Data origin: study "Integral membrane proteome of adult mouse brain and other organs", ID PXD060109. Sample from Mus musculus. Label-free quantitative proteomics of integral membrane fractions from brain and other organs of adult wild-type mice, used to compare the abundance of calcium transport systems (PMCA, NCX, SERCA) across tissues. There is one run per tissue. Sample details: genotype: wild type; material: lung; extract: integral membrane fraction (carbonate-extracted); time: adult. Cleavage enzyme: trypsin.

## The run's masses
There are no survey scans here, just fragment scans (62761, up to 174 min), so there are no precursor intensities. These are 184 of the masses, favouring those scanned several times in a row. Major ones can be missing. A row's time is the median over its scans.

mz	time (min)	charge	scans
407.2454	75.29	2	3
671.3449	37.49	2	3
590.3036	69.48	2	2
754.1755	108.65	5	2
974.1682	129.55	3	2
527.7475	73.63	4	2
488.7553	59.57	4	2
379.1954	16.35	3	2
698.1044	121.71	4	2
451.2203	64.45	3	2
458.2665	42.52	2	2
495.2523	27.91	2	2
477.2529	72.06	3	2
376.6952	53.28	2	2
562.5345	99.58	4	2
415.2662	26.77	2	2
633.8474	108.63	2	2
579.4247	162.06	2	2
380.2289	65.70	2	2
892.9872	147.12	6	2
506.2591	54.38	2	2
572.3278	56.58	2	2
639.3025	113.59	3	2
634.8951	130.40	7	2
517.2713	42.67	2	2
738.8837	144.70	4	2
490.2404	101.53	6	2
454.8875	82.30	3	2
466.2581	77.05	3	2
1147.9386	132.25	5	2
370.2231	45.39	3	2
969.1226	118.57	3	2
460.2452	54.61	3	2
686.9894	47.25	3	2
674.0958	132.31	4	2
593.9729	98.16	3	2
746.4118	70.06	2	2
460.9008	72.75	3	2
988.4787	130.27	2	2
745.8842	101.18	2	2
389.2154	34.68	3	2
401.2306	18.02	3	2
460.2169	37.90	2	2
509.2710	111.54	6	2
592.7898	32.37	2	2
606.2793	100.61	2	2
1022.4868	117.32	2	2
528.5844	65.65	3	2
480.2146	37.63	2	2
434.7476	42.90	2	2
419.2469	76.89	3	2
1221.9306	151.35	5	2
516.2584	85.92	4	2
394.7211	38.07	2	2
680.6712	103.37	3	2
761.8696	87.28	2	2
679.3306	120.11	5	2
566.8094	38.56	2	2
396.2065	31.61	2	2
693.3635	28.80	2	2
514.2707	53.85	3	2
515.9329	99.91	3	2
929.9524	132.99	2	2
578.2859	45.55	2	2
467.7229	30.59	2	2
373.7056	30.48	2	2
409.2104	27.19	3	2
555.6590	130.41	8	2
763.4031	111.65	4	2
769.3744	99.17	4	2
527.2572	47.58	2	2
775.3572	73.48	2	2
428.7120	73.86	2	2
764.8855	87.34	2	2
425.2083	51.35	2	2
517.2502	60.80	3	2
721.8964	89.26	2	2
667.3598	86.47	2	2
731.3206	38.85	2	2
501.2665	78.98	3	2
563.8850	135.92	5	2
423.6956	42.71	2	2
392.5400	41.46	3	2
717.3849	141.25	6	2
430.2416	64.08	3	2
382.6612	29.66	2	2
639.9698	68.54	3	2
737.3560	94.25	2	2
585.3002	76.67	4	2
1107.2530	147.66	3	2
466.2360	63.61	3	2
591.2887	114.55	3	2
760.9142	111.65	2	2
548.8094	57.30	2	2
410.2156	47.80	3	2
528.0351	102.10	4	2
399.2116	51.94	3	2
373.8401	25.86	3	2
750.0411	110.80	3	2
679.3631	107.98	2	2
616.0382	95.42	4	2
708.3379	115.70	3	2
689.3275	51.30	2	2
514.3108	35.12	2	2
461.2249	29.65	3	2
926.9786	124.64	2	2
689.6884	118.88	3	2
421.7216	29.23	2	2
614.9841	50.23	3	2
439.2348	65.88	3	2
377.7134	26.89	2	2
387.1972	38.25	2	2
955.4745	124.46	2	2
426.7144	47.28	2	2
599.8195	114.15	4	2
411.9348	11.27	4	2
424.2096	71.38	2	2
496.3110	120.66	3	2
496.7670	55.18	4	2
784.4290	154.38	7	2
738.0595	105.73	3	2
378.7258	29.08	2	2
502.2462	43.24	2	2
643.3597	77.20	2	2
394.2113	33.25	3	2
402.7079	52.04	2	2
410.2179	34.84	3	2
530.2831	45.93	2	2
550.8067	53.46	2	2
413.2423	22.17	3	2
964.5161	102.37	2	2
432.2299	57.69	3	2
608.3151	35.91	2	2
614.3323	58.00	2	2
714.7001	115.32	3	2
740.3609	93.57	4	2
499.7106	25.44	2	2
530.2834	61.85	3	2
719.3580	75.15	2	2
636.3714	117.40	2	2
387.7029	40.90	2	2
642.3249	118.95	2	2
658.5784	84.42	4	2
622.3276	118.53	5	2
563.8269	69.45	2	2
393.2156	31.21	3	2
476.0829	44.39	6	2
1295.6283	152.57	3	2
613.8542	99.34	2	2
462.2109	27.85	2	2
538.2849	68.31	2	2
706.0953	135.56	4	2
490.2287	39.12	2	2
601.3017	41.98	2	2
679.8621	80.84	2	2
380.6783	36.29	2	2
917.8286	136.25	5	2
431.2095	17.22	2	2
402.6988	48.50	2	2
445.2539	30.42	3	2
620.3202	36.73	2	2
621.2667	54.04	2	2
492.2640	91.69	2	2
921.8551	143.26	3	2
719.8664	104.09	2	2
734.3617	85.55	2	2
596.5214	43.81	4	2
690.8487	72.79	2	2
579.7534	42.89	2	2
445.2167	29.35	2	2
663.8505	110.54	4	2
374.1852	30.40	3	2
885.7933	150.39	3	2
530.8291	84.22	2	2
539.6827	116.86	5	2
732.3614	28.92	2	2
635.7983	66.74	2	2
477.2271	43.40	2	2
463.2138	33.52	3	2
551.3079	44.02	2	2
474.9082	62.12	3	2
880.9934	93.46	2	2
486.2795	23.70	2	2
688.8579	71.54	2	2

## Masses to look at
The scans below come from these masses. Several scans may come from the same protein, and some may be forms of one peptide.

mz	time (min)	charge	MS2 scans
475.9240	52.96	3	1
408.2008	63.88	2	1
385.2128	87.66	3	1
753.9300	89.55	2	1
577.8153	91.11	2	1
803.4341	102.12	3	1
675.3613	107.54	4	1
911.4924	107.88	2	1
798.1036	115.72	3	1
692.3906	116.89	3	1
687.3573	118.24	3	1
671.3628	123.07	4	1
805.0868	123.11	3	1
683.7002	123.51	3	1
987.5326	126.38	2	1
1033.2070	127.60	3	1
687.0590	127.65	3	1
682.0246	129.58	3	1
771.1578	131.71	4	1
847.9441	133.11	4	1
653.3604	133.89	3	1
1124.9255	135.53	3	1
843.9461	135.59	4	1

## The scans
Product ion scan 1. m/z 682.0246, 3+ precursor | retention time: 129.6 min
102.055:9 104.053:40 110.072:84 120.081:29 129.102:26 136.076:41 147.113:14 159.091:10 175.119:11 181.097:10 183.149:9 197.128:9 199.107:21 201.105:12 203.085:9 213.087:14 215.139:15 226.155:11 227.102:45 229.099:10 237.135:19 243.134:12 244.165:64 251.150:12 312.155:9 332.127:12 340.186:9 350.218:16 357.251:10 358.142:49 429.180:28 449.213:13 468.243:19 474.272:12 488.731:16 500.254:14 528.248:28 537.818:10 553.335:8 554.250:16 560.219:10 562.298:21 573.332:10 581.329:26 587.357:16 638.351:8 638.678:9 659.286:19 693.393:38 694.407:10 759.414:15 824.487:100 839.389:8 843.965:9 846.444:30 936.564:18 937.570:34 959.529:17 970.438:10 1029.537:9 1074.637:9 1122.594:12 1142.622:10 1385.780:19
Shortlist: {"MPEMAVPDVHLPELQLPK": "99%"}
Source protein: Periaxin (Prx, O55103)
Peak assignments:
102.055	imm E
104.053	imm M
110.072	imm H
129.102	y1-H2O
147.113	y1
197.128	internal VP
199.107	internal PE-CO
201.105	a2
203.085	internal MA
213.087	internal PD
226.155	y2-H2O
227.102	internal PE
229.099	b2
237.135	internal VH
244.165	y2
251.150	internal HL
312.155	internal VPD
332.127	internal EMA
340.186	internal LPE
350.218	internal VHL
357.251	y3
358.142	b3
429.180	internal PEMA
449.213	internal PDVH
468.243	internal PELQ
528.248	internal PEMAV
537.818	y9++
554.250	b10++
560.219	b5
562.298	internal PDVHL
581.329	internal PELQL
587.357	y10++
659.286	b6
693.393	y12++
824.487	y7
843.965	y15++
937.570	y8
970.438	b9
1074.637	y9
1385.780	y12
Probable co-eluting peptide: ELYLSWVVEAR, 2+, precursor 682.86. Ions: y1 175.119, b2 243.134, y5 573.332, y6 759.414, y7 846.444, y8 959.529, y9 1122.594

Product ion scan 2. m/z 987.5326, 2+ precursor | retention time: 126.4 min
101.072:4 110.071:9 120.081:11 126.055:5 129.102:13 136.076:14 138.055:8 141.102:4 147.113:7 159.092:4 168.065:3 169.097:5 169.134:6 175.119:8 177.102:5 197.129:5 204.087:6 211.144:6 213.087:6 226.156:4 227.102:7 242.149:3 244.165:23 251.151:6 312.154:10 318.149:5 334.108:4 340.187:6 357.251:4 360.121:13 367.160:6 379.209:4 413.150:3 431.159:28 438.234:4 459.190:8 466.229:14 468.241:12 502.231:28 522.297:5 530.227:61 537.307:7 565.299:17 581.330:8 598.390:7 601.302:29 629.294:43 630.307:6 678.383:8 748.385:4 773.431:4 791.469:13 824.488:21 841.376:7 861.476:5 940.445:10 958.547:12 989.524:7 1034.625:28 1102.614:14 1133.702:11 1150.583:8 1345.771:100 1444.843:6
Shortlist: {"VPDM[Oxidation]AVPDVPLPELQLPK": "99%"}
Source protein: Periaxin (Prx, O55103)
Peak assignments:
101.072	imm Q
129.102	y1-H2O
147.113	y1
169.134	a2
197.129	b2
211.144	internal PL
213.087	internal PD
226.156	y2-H2O
227.102	internal PE
242.149	internal LQ
244.165	y2
312.154	b3
318.149	internal M[Oxidation]AV
334.108	internal DM[Oxidation]A
340.187	internal LPE
357.251	y3
360.121	internal PDM[Oxidation]
431.159	internal PDM[Oxidation]A
459.190	b4
466.229	b5-CH4SO
502.231	a5
530.227	b5
565.299	b6-CH4SO
581.330	internal PELQL
598.390	y5
601.302	a6
629.294	b6
678.383	internal PLPELQ
824.488	y7
841.376	b8
940.445	b9
1034.625	y9
1133.702	y10
1150.583	b11
1345.771	y12
1444.843	y13

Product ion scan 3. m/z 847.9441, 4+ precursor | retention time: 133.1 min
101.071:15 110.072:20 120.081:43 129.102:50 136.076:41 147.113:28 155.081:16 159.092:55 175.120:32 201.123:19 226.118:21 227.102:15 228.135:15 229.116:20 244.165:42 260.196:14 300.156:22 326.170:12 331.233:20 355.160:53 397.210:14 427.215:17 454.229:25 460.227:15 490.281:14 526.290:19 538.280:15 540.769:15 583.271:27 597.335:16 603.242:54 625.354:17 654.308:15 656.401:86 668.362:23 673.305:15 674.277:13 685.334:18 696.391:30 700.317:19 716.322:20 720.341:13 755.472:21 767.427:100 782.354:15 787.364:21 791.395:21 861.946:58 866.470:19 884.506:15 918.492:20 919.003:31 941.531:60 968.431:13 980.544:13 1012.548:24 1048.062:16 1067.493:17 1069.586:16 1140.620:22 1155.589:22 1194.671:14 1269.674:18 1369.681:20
Shortlist: {"VPTLDVAAPSM[Oxidation]GVDLALPGAEVEAQGEVPEVALK": "99%"}
Source protein: Periaxin (Prx, O55103)
Peak assignments:
101.071	imm Q
129.102	y1-H2O
147.113	y1
226.118	internal PGA
260.196	y2
300.156	internal DLA
326.170	internal EVP
331.233	y3
355.160	internal PGAE
397.210	internal PEVA
427.215	internal PTLD
454.229	internal PGAEV
526.290	b5
583.271	internal PGAEVE
603.242	internal PSM[Oxidation]GVD
625.354	b6
656.401	y6
696.391	b7
755.472	y7
767.427	b8
861.946	y17++
884.506	y8
918.492	y18++
941.531	y9
1069.586	y10
1140.620	y11
1269.674	y12
1369.681	b14

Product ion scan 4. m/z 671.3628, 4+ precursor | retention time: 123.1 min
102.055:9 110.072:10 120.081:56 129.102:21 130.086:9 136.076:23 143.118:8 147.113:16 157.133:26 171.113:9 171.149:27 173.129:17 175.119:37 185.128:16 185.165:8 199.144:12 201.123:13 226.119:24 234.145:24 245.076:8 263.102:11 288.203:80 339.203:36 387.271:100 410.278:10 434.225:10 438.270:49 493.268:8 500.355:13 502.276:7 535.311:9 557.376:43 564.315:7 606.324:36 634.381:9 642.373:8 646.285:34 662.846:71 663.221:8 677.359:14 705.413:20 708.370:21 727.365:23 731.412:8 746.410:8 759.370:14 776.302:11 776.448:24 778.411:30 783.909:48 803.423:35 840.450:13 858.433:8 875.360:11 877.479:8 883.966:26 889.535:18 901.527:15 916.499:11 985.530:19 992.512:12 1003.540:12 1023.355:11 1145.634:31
Shortlist: {"LRMPTFGLSLLEPRPSGPEAVAESK": "90%"}
Source protein: Periaxin (Prx, O55103)
Peak assignments:
102.055	imm E
120.081	imm F
129.102	y1-H2O
130.086	y1-NH3
147.113	y1
201.123	b3++
234.145	y2
434.225	y4
493.268	b9-H2O++
502.276	b9++
662.846	y13++
727.365	y14++
783.909	y15++
803.423	b7
840.450	y16++
883.966	y17++
916.499	b8
985.530	b9-H2O
1003.540	b9
Probable co-eluting peptide: M[Oxidation]ESEQSADEVLAAVSTSLK, 3+, precursor 670.99. Ions: y5 535.311, y6 634.381, y7 705.413, y8 776.448, y9 889.535, b9 1023.355

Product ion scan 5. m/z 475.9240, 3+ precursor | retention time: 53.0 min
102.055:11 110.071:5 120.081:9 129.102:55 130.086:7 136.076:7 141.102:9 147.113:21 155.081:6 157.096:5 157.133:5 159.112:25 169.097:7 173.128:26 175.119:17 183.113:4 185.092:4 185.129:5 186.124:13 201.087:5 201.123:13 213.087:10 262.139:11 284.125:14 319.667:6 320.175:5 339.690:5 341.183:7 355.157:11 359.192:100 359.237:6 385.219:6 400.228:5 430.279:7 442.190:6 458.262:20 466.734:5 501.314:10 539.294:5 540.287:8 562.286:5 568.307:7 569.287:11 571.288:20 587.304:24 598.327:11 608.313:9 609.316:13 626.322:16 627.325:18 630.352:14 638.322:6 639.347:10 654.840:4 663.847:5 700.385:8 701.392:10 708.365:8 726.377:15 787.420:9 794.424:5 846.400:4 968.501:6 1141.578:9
Shortlist: {"VGKPGEASIEVPDK": "99%"}
Source protein: Periaxin (Prx, O55103)
Peak assignments:
102.055	imm E
129.102	a2
130.086	y1-NH3
147.113	y1
155.081	internal PG
157.096	b2
173.128	internal SI-CO
183.113	b4-NH3++
185.092	internal PD-CO
186.124	internal GK
201.087	internal EA
201.123	internal SI
213.087	internal PD
262.139	y2
284.125	internal PGE
320.175	b7++
341.183	y3-H2O
359.192	y3
442.190	internal PGEAS
458.262	y4
562.286	y11-H2O++
568.307	b6
569.287	y5-H2O
571.288	y11++
587.304	y5
626.322	y12-H2O++
639.347	b7
654.840	y13-H2O++
663.847	y13++
700.385	y6
708.365	b8-H2O
726.377	b8
787.420	y7
968.501	b10
1141.578	y11

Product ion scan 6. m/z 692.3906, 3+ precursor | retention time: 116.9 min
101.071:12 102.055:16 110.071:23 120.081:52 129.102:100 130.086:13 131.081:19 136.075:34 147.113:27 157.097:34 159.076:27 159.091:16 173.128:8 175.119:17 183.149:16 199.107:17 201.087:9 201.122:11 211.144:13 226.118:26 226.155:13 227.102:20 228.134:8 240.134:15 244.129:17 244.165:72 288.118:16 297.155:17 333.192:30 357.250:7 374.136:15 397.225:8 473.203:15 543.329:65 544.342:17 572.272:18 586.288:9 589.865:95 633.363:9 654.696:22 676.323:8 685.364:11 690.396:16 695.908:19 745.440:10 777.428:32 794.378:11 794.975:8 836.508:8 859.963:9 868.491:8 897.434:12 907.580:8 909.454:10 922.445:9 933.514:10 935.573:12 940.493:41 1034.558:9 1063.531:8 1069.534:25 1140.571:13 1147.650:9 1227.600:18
Shortlist: {"IPEM[Oxidation]VVPDVRLPEVQLPK": "99%"}
Source protein: Periaxin (Prx, O55103)
Peak assignments:
101.071	imm Q
102.055	imm E
129.102	y1-H2O
130.086	y1-NH3
147.113	y1
183.149	a2
211.144	b2
226.155	y2-H2O
244.165	y2
357.250	y3
374.136	internal PEM[Oxidation]
397.225	y7-NH3++
473.203	internal PEM[Oxidation]V
572.272	internal PEM[Oxidation]VV
586.288	b5
589.865	y10++
654.696	y17+++
685.364	b6
695.908	y12++
745.440	y13++
794.975	y14++
859.963	b15++
868.491	y15++
897.434	b8
Probable co-eluting peptide: GVSAEYSFPLWK, 2+, precursor 692.35. Ions: b2 157.097, b3 244.129, y2 333.192, y4 543.329, y5 690.396, y6 777.428, y7 940.493, y8 1069.534, y9 1140.571, y10 1227.600

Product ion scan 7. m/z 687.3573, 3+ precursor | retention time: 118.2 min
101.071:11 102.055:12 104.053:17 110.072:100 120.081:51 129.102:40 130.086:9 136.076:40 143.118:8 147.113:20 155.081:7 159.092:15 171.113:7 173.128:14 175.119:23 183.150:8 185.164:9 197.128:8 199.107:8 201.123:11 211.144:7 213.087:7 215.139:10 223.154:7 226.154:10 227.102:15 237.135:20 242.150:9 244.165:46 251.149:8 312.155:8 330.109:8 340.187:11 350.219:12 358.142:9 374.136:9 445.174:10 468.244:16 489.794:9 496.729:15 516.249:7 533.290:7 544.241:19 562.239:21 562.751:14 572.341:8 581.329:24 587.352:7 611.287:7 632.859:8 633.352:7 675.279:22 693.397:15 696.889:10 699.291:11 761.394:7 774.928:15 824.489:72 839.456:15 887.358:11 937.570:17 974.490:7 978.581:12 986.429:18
Against scan 1, this peptide measures about 16.00 Da heavier. Recurring here: that scan's b3, y1, y2, y7, y8, y10++ and y12++. Shifted by that mass: scan 1's b6 to 675.279, b9 to 986.429.
Shortlist: {"MPEM[Oxidation]AVPDVHLPELQLPK": "55%", "M[Oxidation]PEMAVPDVHLPELQLPK": "35%"}
Source protein: Periaxin (Prx, O55103)
Peak assignments, assuming the first:
101.071	imm Q
102.055	imm E
104.053	imm M
110.072	imm H
129.102	y1-H2O
130.086	y1-NH3
147.113	y1
226.154	y2-H2O
244.165	y2
312.155	internal VPD
340.187	internal LPE
350.219	internal VHL
358.142	b3
374.136	internal PEM[Oxidation]
445.174	internal PEM[Oxidation]A
468.244	internal PELQ
544.241	internal PEM[Oxidation]AV
581.329	internal PELQL
587.352	y10++
611.287	b6-CH4SO
675.279	b6
693.397	y12++
824.489	y7
887.358	b8
937.570	y8
986.429	b9

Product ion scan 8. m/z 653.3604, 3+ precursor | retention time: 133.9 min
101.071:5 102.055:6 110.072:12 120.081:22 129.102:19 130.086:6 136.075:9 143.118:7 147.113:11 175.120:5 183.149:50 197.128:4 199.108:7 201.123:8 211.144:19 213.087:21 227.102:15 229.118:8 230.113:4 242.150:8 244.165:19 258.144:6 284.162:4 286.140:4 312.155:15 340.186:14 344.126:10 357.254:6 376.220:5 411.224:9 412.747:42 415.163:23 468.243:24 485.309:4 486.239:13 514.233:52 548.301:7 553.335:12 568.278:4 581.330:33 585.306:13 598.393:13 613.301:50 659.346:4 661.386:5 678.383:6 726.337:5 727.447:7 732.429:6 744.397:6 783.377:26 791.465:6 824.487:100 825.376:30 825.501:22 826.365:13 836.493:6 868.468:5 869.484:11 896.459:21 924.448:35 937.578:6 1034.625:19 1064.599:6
Relative to scan 2, this peptide measures about 15.99 Da lighter. Recurring here: scan 2's b2, b3, y1, y2, y3, y5, y7 and y9. Moved by the same mass: that scan's b5 to 514.233, b6 to 613.301, b8 to 825.376, b9 to 924.448.
Shortlist: {"VPDMAVPDVPLPELQLPK": "99%"}
Source protein: Periaxin (Prx, O55103)
Peak assignments:
101.071	imm Q
102.055	imm E
129.102	y1-H2O
130.086	y1-NH3
147.113	y1
183.149	internal PL-CO
197.128	b2
199.108	internal PE-CO
211.144	internal PL
213.087	internal PD
227.102	internal PE
242.150	internal LQ
244.165	y2
284.162	a3
312.155	b3
340.186	internal LPE
344.126	internal PDM
357.254	y3
411.224	internal VPDV
412.747	y7++
415.163	internal PDMA
468.243	internal PELQ
485.309	y4
486.239	a5
514.233	b5
581.330	internal PELQL
585.306	a6
598.393	y5
613.301	b6
678.383	internal PLPELQ
824.487	y7
825.376	b8
924.448	b9
937.578	y8
1034.625	y9
Probable co-eluting peptide: VIHDNFGIVEGLM[Oxidation]TTVHAITATQK, 4+, precursor 653.59. Ions: y3 376.220, y5 548.301, y6 661.386, y7 732.429, b7 783.377, y8 869.484, b8 896.459

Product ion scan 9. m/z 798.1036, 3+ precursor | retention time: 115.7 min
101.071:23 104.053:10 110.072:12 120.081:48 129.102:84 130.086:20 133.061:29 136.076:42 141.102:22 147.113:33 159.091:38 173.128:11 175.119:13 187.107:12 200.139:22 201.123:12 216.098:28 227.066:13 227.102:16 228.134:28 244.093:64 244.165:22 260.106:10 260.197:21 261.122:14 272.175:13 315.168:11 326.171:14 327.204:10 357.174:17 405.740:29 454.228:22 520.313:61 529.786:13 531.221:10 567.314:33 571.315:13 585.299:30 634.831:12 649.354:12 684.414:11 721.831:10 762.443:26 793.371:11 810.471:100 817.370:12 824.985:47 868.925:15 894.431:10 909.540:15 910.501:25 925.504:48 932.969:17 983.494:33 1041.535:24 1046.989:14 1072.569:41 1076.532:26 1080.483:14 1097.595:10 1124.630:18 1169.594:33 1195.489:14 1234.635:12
Shortlist: {"VSDIRLPEMQVSQVPEVQLPK": "99%"}
Source protein: Periaxin (Prx, O55103)
Peak assignments:
101.071	imm Q
104.053	imm M
129.102	y1-H2O
130.086	y1-NH3
147.113	y1
187.107	b2
244.165	y2
315.168	internal QVS
326.171	internal VPE
357.174	internal EVQ
405.740	y7++
454.228	internal QVPE
567.314	internal PEVQL
571.315	b5
585.299	b10++
634.831	b11++
810.471	y7
909.540	y8
910.501	b8
1041.535	b9
1124.630	y10
1169.594	b10
Probable co-eluting peptide: DQWTKYEEDKFYLEPYLK, 3+, precursor 799.06. Ions: b2 244.093, y2 260.197, y4 520.313, b4 531.221, y5 649.354, y6 762.443, y7 925.504, y8 1072.569, b9 1195.489

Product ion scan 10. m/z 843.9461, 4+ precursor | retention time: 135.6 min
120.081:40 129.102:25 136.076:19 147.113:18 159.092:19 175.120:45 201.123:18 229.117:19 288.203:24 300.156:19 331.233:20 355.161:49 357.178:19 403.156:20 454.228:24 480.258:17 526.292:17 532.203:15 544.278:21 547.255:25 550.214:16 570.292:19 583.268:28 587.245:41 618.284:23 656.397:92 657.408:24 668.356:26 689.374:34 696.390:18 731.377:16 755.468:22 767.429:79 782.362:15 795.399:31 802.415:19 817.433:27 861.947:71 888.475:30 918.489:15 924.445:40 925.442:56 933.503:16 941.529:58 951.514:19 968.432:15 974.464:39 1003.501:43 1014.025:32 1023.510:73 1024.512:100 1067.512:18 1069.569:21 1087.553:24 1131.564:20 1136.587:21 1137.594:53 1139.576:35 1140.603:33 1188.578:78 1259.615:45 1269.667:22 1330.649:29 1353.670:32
Against scan 3, this peptide measures about 15.99 Da lighter. Shared peaks include scan 3's y1, y3, y6, y7, y9, y12, y17++ and y18++. Moved by the same mass: that scan's b14 to 1353.670.
Shortlist: {"VPTLDVAAPSMGVDLALPGAEVEAQGEVPEVALK": "90%"}
Source protein: Periaxin (Prx, O55103)
Peak assignments:
129.102	y1-H2O
147.113	y1
300.156	internal DLA
331.233	y3
355.161	internal PGAE
357.178	internal DVAA
454.228	internal PGAEV
526.292	b5
583.268	internal PGAEVE
587.245	internal PSMGVD
656.397	y6
696.390	b7
755.468	y7
767.429	b8
861.947	y17++
918.489	y18++
933.503	b10-H2O
941.529	y9
951.514	b10
1137.594	y23-NH3++
1139.576	b12
1269.667	y12
1353.670	b14

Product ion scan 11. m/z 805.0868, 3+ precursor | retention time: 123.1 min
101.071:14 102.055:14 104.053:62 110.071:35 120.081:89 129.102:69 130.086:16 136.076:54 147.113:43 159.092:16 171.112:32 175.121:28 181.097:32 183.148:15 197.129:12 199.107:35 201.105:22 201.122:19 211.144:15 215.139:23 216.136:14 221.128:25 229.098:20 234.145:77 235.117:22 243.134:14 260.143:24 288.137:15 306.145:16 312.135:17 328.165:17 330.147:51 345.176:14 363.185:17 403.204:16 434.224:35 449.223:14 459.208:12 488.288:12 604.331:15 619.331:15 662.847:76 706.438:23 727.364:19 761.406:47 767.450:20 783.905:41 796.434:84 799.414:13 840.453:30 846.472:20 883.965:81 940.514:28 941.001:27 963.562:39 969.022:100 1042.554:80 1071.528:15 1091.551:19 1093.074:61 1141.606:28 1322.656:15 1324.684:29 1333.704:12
Relative to scan 4, this peptide measures about 269.18 Da lighter. The peaks in common include scan 4's y1, y2, y4, y13++, y14++, y15++, y16++ and y17++.
Shortlist: {"MPTFGLSLLEPRPSGPEAVAESK": "99%"}
Source protein: Periaxin (Prx, O55103)
Peak assignments:
102.055	imm E
104.053	imm M
120.081	imm F
129.102	y1-H2O
130.086	y1-NH3
147.113	y1
171.112	internal GL
181.097	internal PT-H2O
199.107	internal PT
201.105	a2
201.122	internal LS
215.139	internal LE-CO
216.136	y2-H2O
229.098	b2
234.145	y2
243.134	internal LE
306.145	internal TFG
312.135	b3-H2O
330.147	b3
345.176	y3-H2O
363.185	y3
434.224	y4
459.208	b4-H2O
604.331	y6
662.847	y13++
727.364	y14++
761.406	y22+++
783.905	y15++
799.414	precursor-NH3+++
840.453	y16++
883.965	y17++
940.514	y18++
969.022	y19++
1042.554	y20++
1071.528	y11
1093.074	y21++
1141.606	y22++
1324.684	y13

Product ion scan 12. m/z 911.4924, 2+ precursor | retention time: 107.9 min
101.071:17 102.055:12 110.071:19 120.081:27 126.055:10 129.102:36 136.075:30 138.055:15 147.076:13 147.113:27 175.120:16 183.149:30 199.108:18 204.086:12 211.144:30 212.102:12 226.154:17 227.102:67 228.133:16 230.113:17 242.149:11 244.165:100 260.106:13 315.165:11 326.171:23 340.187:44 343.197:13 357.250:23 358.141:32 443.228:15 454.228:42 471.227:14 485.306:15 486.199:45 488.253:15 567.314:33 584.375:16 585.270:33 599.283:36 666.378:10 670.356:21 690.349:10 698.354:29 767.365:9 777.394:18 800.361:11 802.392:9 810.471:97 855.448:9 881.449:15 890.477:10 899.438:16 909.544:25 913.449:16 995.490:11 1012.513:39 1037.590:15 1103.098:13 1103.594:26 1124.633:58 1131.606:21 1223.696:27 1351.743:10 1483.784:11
Compared with scan 9, this peptide measures about 570.32 Da lighter. The peaks in common include that scan's y1, y2, y7, y8 and y10. Shifted by that mass: that scan's b8 to 340.187 (b3 here), b9 to 471.227 (b4 here), b10 to 599.283 (b5 here).
Shortlist: {"LPEMQVSQVPEVQLPK": "99%"}
Source protein: Periaxin (Prx, O55103)
Peak assignments:
101.071	imm Q
102.055	imm E
129.102	y1-H2O
147.113	y1
183.149	a2
199.108	internal PE-CO
211.144	b2
226.154	y2-H2O
227.102	internal PE
228.133	internal QV
242.149	internal QL
244.165	y2
260.106	internal MQ
315.165	internal QVS
326.171	internal VPE
340.187	b3
357.250	y3
358.141	internal PEM
443.228	internal QVSQ
454.228	internal QVPE
471.227	b4
485.306	y4
486.199	internal PEMQ
567.314	internal PEVQL
584.375	y5
585.270	internal PEMQV
599.283	b5
670.356	a6
698.354	b6
767.365	b7-H2O
810.471	y7
909.544	y8
913.449	b8
995.490	b9-NH3
1012.513	b9
1037.590	y9
1124.633	y10
1223.696	y11
1351.743	y12

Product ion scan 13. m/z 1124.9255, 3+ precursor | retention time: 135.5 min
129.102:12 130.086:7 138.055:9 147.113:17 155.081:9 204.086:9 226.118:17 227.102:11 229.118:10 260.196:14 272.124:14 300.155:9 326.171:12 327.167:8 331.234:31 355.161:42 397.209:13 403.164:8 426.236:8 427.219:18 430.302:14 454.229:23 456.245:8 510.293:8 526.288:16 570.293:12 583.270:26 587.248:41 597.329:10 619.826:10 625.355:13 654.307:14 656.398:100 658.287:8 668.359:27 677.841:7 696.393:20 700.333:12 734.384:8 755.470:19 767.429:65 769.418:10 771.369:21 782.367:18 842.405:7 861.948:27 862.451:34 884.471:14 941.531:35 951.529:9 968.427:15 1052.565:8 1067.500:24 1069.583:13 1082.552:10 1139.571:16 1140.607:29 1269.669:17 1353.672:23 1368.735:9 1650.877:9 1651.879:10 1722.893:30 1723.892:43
The same neutral mass as scan 10, at another charge and at about the same time. Shared peaks include scan 10's b14, y1, y3, y6, y7, y9, y12 and y17++.
Shortlist: {"VPTLDVAAPSMGVDLALPGAEVEAQGEVPEVALK": "99%"}
Source protein: Periaxin (Prx, O55103)
Peak assignments:
129.102	y1-H2O
130.086	y1-NH3
147.113	y1
155.081	internal PG
226.118	internal PGA
227.102	internal PE
229.118	internal LD
260.196	y2
272.124	internal GVD
300.155	internal DLA
326.171	internal EVP
327.167	internal AAPS
331.234	y3
355.161	internal PGAE
397.209	internal PEVA
403.164	internal MGVD
427.219	internal PTLD
430.302	y4
454.229	internal PGAEV
510.293	internal PEVAL
526.288	b5
583.270	internal PGAEVE
587.248	internal PSMGVD
625.355	b6
656.398	y6
696.393	b7
755.470	y7
767.429	b8
861.948	y17++
862.451	y17++ isotope
941.531	y9
1052.565	y10-NH3
1069.583	y10
1082.552	b11
1139.571	b12
1269.669	y12
1353.672	b14
1368.735	y13
1650.877	b17
1651.879	b17 isotope
1722.893	y17
1723.892	y17 isotope

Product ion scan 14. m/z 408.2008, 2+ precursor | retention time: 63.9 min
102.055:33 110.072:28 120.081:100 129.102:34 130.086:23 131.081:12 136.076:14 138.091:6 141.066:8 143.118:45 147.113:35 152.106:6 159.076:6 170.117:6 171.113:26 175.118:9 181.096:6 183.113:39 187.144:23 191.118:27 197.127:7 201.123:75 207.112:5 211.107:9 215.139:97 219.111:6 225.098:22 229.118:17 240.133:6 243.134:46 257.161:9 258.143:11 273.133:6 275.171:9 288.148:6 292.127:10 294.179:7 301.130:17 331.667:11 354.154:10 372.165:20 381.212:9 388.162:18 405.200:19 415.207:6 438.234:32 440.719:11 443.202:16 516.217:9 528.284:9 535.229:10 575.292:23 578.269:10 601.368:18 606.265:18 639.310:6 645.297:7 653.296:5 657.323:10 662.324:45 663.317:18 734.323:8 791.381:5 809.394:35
Shortlist: {"GTEFSFK": "98%"}
Source protein: Periaxin (Prx, O55103)
Peak assignments:
102.055	imm E
120.081	imm F
129.102	y1-H2O
130.086	y1-NH3
131.081	a2
141.066	b2-H2O
147.113	y1
159.076	b2
294.179	y2
381.212	y3
528.284	y4
639.310	y5-H2O
657.323	y5
Probable co-eluting peptide: LEVAFSHYQK, 3+, precursor 407.88. Ions: b2 243.134, y2 275.171, y3 438.234, y4 575.292, y5 662.324, y6 809.394

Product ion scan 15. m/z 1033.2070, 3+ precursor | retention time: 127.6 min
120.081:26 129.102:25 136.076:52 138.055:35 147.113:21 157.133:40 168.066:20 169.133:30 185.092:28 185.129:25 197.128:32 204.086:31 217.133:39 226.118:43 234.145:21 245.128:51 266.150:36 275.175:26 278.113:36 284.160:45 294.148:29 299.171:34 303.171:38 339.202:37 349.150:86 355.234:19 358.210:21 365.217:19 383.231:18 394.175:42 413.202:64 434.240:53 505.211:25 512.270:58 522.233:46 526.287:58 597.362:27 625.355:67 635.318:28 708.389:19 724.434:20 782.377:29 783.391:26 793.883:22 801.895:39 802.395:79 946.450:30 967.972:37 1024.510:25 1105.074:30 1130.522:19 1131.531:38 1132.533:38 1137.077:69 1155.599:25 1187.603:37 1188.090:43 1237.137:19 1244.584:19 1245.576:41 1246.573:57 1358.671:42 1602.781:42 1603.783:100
Shortlist: {"VPSVEIVTPQLPTVEVEKEQLEMVEM[Oxidation]K": "85%", "VPSVEIVTPQLPTVEVEKEQLEM[Oxidation]VEMK": "5%"}
Source protein: Periaxin (Prx, O55103)
Peak assignments, assuming the first:
129.102	y1-H2O
147.113	y1
169.133	a2
197.128	b2
266.150	b3-H2O
284.160	b3
294.148	y2
339.202	internal PQL
355.234	a4
365.217	b4-H2O
383.231	b4
413.202	internal PSVE
512.270	b5
526.287	internal PSVEI
597.362	a6
625.355	b6
724.434	b7
967.972	y16++
1024.510	y17++
1105.074	y19-CH4SO++
1137.077	y19++
1155.599	y20-CH4SO++
1187.603	y20++
1237.137	y21++
Probable co-eluting peptide: AIGGYPFLNGQYFIQC[Carbamidomethyl]SK, 2+, precursor 1032.01. Ions: b2 185.129, y2 234.145, b4 299.171, y3 394.175, y4 522.233, y5 635.318

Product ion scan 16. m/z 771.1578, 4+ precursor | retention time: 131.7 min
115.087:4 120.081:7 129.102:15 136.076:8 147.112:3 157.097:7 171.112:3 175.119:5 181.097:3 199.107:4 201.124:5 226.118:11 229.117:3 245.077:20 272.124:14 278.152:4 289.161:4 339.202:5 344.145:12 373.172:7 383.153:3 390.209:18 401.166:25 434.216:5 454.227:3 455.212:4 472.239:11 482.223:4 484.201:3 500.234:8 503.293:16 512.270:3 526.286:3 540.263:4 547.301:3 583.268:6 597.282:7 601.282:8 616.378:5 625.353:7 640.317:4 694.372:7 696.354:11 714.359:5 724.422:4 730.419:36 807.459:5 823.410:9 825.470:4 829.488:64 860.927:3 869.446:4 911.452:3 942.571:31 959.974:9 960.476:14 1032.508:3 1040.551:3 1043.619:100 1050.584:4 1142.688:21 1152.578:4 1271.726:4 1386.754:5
Relative to scan 15, this peptide measures about 16.00 Da lighter. Recurring here: that scan's b5, b6, b7 and y1. Shifted by that mass, divided by the ion's charge: that scan's y2 to 278.152, y16++ to 959.974.
Shortlist: {"VPSVEIVTPQLPTVEVEKEQLEMVEMK": "90%"}
Source protein: Periaxin (Prx, O55103)
Peak assignments:
129.102	y1-H2O
147.112	y1
278.152	y2
512.270	b5
625.353	b6
640.317	y16+++
724.422	b7
807.459	b8-H2O
825.470	b8
860.927	y14++
911.452	y15++
959.974	y16++
960.476	y16++ isotope
1050.584	b10
Probable co-eluting peptide: GVDEVTIVNILTNR, 2+, precursor 771.93. Ions: b2 157.097, y1 175.119, b3 272.124, y2 289.161, y3 390.209, b4 401.166, b5 500.234, y4 503.293, b6 601.282, y5 616.378, y6 730.419, y7 829.488, y8 942.571, y9 1043.619, y10 1142.688, y11 1271.726, y12 1386.754

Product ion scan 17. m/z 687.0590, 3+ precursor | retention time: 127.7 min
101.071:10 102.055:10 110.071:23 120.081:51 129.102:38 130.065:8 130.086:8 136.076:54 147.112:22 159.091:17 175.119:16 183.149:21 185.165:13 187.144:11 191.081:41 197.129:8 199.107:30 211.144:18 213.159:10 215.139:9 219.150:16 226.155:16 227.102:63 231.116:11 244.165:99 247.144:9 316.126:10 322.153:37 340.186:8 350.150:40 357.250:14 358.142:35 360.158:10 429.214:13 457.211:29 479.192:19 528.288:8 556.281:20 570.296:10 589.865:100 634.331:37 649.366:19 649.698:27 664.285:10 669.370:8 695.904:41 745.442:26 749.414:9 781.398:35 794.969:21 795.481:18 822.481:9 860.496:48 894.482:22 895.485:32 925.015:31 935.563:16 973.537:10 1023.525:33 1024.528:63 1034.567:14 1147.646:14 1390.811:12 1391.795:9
Against scan 6, this peptide measures about 15.99 Da lighter. Recurring here: scan 6's b2, y1, y2, y3, y10++, y12++, y13++ and y14++. Moved by the same mass, divided by the ion's charge: scan 6's b5 to 570.296, b6 to 669.370, y15++ to 860.496, y17+++ to 649.366.
Shortlist: {"IPEMVVPDVRLPEVQLPK": "99%"}
Source protein: Periaxin (Prx, O55103)
Peak assignments:
101.071	imm Q
102.055	imm E
129.102	y1-H2O
130.086	y1-NH3
147.112	y1
183.149	a2
211.144	b2
226.155	y2-H2O
244.165	y2
340.186	b3
357.250	y3
358.142	internal PEM
360.158	internal EMV
457.211	internal PEMV
556.281	internal PEMVV
570.296	b5
589.865	y10++
649.366	y17+++
649.698	y17+++ isotope
669.370	b6
695.904	y12++
745.442	y13++
794.969	y14++
860.496	y15++
925.015	y16++
973.537	y17++
1390.811	y12
Probable co-eluting peptide: YWEIFPNTFR, 2+, precursor 686.84. Ions: y1 175.119, b2 350.150, b3 479.192, y5 634.331, y6 781.398, y7 894.482, y8 1023.525

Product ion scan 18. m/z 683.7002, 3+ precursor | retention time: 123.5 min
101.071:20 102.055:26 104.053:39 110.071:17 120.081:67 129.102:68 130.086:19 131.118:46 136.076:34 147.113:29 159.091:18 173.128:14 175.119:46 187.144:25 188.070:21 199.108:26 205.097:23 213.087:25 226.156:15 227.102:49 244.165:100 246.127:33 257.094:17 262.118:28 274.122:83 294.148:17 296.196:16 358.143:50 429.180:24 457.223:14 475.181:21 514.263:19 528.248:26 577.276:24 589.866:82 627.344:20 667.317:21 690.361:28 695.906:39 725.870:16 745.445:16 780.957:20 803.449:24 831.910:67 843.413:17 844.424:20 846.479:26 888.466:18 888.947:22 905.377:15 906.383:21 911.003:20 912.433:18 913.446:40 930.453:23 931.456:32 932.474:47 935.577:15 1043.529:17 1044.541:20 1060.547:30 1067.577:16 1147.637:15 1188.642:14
Shortlist: {"MPEMAVPDVRLPEVQLPK": "90%"}
Source protein: Periaxin (Prx, O55103)
Peak assignments:
101.071	imm Q
102.055	imm E
104.053	imm M
129.102	y1-H2O
130.086	y1-NH3
147.113	y1
226.156	y2-H2O
244.165	y2
358.143	b3
429.180	internal PEMA
589.866	y10++
695.906	y12++
745.445	y13++
780.957	y14++
846.479	y15++
911.003	y16++
Probable co-eluting peptide: RLEDLSESIVNDFAYM[Oxidation]K, 3+, precursor 682.67. Ions: y2 294.148, b4 514.263, y4 528.248, b5 627.344, b8 930.453, b9 1043.529

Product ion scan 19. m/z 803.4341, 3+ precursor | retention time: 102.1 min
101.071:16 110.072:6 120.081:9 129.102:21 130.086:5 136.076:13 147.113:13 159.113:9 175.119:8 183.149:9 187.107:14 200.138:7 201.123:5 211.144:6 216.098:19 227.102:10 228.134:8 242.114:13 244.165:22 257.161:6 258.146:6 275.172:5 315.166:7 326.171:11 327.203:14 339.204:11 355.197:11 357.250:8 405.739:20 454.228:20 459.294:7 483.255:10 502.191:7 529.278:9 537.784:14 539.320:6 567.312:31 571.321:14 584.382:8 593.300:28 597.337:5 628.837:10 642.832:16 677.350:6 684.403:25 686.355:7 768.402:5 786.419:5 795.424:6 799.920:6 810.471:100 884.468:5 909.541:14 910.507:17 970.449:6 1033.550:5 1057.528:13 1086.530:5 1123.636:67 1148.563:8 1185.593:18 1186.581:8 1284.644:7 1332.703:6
Against scan 9, the neutral mass is about 15.99 Da heavier. Shared peaks include scan 9's b2, b5, b8, y1, y2, y7, y7++ and y8. Moved by the same mass, divided by the ion's charge: scan 9's b9 to 1057.528, b10 to 1185.593, b10++ to 593.300, b11++ to 642.832.
Shortlist: {"VSDIRLPEM[Oxidation]QVSQVPEVQLPK": "99%"}
Source protein: Periaxin (Prx, O55103)
Peak assignments:
101.071	imm Q
129.102	y1-H2O
130.086	y1-NH3
147.113	y1
159.113	a2
183.149	internal LP-CO
187.107	b2
200.138	internal QV-CO
211.144	internal LP
216.098	internal SQ
227.102	internal PE
228.134	internal QV
244.165	y2
315.166	internal QVS
326.171	internal VPE
339.204	internal QLP
357.250	y3
405.739	y7++
454.228	internal QVPE
529.278	b9++
567.312	internal PEVQL
571.321	b5
584.382	y5
593.300	b10++
642.832	b11++
677.350	b12-H2O++
684.403	b6
686.355	b12++
799.920	b14++
810.471	y7
909.541	y8
910.507	b8
1057.528	b9
1185.593	b10

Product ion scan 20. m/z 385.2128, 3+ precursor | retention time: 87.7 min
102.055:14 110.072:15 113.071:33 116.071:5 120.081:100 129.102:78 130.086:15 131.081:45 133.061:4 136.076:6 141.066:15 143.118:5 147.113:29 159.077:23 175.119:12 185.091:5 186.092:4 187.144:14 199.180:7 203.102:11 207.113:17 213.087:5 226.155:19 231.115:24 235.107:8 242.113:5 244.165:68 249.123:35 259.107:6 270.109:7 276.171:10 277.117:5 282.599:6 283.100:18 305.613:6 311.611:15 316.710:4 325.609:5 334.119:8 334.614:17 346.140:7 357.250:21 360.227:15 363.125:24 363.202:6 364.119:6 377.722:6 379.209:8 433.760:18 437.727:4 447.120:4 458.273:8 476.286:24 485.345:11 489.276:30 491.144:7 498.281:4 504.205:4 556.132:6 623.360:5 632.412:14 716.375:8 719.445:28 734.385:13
Compared with scan 14, the neutral mass is about 338.23 Da heavier. Shared peaks include scan 14's b2 and y1. Moved by the same mass: that scan's y2 to 632.412 (y5 here), y3 to 719.445 (y6 here).
Shortlist: {"GTEFSFKLPK": "99%"}
Source protein: Periaxin (Prx, O55103)
Peak assignments:
102.055	imm E
120.081	imm F
129.102	y1-H2O
130.086	y1-NH3
131.081	a2
141.066	b2-H2O
147.113	y1
159.077	b2
207.113	internal FS-CO
226.155	y2-H2O
235.107	internal FS
244.165	y2
249.123	internal EF-CO
259.107	internal EF-H2O
270.109	b3-H2O
276.171	internal FK
277.117	internal EF
316.710	y5++
357.250	y3
360.227	y6++
363.202	internal SFK
379.209	precursor-H2O+++
433.760	y7++
476.286	internal SFKL
485.345	y4
489.276	y8-H2O++
498.281	y8++
504.205	b5-H2O
632.412	y5
719.445	y6

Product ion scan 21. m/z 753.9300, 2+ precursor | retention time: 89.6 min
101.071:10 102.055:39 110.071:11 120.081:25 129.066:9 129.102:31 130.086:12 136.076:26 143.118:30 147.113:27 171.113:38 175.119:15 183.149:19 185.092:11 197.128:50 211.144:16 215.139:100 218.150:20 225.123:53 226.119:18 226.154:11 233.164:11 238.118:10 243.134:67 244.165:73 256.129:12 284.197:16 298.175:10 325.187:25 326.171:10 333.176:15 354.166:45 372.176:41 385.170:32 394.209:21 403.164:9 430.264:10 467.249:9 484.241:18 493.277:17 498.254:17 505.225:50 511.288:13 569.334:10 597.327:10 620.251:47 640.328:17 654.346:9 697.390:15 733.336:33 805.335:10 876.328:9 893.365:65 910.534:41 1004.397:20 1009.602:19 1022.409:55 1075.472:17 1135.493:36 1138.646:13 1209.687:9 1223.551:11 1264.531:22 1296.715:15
Shortlist: {"LPSAEVGVPQVSVPK": "99%"}
Source protein: Periaxin (Prx, O55103)
Peak assignments:
101.071	imm Q
102.055	imm E
129.102	y1-H2O
130.086	y1-NH3
147.113	y1
183.149	a2
211.144	b2
226.154	y2-H2O
244.165	y2
298.175	b3
430.264	y4
498.254	b5
597.327	b6
654.346	b7
697.390	y14++
910.534	y9
1009.602	y10
1138.646	y11
1209.687	y12
1296.715	y13

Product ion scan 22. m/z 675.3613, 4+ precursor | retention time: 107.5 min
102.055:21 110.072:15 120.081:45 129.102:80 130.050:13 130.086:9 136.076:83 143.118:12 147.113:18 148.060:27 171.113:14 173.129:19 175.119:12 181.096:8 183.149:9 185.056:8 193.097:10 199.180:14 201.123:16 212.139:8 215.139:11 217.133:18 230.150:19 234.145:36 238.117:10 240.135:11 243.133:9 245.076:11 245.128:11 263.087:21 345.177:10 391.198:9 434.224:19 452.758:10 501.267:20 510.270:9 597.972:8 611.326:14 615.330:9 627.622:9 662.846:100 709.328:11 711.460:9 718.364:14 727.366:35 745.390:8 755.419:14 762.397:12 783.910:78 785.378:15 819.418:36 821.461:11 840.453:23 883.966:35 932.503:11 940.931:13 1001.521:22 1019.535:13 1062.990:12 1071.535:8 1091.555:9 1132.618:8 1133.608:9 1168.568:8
Against scan 4, the neutral mass is about 15.99 Da heavier. The peaks in common include scan 4's y1, y2, y4, y13++, y14++, y15++, y16++ and y17++. Moved by the same mass, divided by the ion's charge: that scan's b7 to 819.418, b8 to 932.503, b9 to 1019.535, b9++ to 510.270.
Shortlist: {"LRM[Oxidation]PTFGLSLLEPRPSGPEAVAESK": "99%"}
Source protein: Periaxin (Prx, O55103)
Peak assignments:
102.055	imm E
120.081	imm F
129.102	y1-H2O
130.086	y1-NH3
143.118	internal GL-CO
147.113	y1
171.113	internal GL
173.129	internal LS-CO
201.123	internal LS
215.139	internal LE-CO
234.145	y2
243.133	internal LE
345.177	y3-H2O
434.224	y4
501.267	b9-H2O++
510.270	b9++
615.330	b5
662.846	y13++
718.364	y14-H2O++
727.366	y14++
755.419	b7-CH4SO
762.397	b6
783.910	y15++
819.418	b7
840.453	y16++
883.966	y17++
932.503	b8
1001.521	b9-H2O
1019.535	b9
1071.535	y11
1132.618	b10

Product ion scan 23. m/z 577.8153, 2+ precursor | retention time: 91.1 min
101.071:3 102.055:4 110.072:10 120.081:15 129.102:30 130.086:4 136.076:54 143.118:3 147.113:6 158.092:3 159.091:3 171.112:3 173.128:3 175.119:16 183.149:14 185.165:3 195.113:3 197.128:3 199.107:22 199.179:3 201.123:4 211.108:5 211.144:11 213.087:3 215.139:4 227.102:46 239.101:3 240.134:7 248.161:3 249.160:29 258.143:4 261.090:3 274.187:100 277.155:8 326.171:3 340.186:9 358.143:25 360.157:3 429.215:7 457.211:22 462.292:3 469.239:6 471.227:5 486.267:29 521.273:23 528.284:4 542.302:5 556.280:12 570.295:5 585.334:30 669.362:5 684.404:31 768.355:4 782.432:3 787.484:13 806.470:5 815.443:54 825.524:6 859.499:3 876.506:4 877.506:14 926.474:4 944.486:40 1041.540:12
Relative to scan 17, the neutral mass is about 904.54 Da lighter. The peaks in common include scan 17's b2, b3, b5 and b6. Shifted by that mass, divided by the ion's charge: that scan's y12 to 486.267 (y4 here), y17++ to 521.273 (y9++ here).
Shortlist: {"IPEMVVPDVR": "99%"}
Source protein: Periaxin (Prx, O55103)
Peak assignments:
102.055	imm E
158.092	y1-NH3
175.119	y1
183.149	a2
197.128	internal VP
199.107	internal PE-CO
211.144	b2
213.087	internal PD
227.102	internal PE
261.090	internal EM
274.187	y2
340.186	b3
358.143	internal PEM
360.157	internal EMV
457.211	internal PEMV
469.239	y4-NH3
471.227	b4
486.267	y4
521.273	y9++
542.302	a5
556.280	internal PEMVV
570.295	b5
585.334	y5
669.362	b6
684.404	y6
815.443	y7
926.474	y8-H2O
944.486	y8
1041.540	y9

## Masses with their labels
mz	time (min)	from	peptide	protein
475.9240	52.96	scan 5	VGKPGEASIEVPDK	Prx
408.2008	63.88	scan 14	GTEFSFK	Prx
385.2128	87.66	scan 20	GTEFSFKLPK	Prx
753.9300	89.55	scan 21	LPSAEVGVPQVSVPK	Prx
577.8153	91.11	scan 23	IPEMVVPDVR	Prx
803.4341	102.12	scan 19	VSDIRLPEM[Oxidation]QVSQVPEVQLPK	Prx
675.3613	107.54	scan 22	LRM[Oxidation]PTFGLSLLEPRPSGPEAVAESK	Prx
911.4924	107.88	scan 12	LPEMQVSQVPEVQLPK	Prx
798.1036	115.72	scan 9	VSDIRLPEMQVSQVPEVQLPK	Prx
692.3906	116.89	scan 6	IPEM[Oxidation]VVPDVRLPEVQLPK	Prx
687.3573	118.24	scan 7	MPEM[Oxidation]AVPDVHLPELQLPK (site uncertain)	Prx
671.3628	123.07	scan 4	LRMPTFGLSLLEPRPSGPEAVAESK	Prx
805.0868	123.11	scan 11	MPTFGLSLLEPRPSGPEAVAESK	Prx
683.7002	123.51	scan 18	MPEMAVPDVRLPEVQLPK	Prx
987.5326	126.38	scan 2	VPDM[Oxidation]AVPDVPLPELQLPK	Prx
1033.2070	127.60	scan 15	VPSVEIVTPQLPTVEVEKEQLEMVEM[Oxidation]K (site uncertain)	Prx
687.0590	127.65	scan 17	IPEMVVPDVRLPEVQLPK	Prx
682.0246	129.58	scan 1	MPEMAVPDVHLPELQLPK	Prx
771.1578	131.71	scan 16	VPSVEIVTPQLPTVEVEKEQLEMVEMK	Prx
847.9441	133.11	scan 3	VPTLDVAAPSM[Oxidation]GVDLALPGAEVEAQGEVPEVALK	Prx
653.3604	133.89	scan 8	VPDMAVPDVPLPELQLPK	Prx
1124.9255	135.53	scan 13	VPTLDVAAPSMGVDLALPGAEVEAQGEVPEVALK	Prx
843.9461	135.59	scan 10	VPTLDVAAPSMGVDLALPGAEVEAQGEVPEVALK	Prx

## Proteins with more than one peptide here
- Scans 1, 2, 3, 4, 5, 6, 7, 8, 9, 10, 11, 12, 13, 14, 15, 16, 17, 18, 19, 20, 21, 22 and 23: 15 peptides of Periaxin (Prx, O55103). These scans cover residues 241-255, 323-356, 391-415, 482-499, 596-613, 622-639, 684-722, 746-755, 764-777 and 846-872 of its 1391 residues.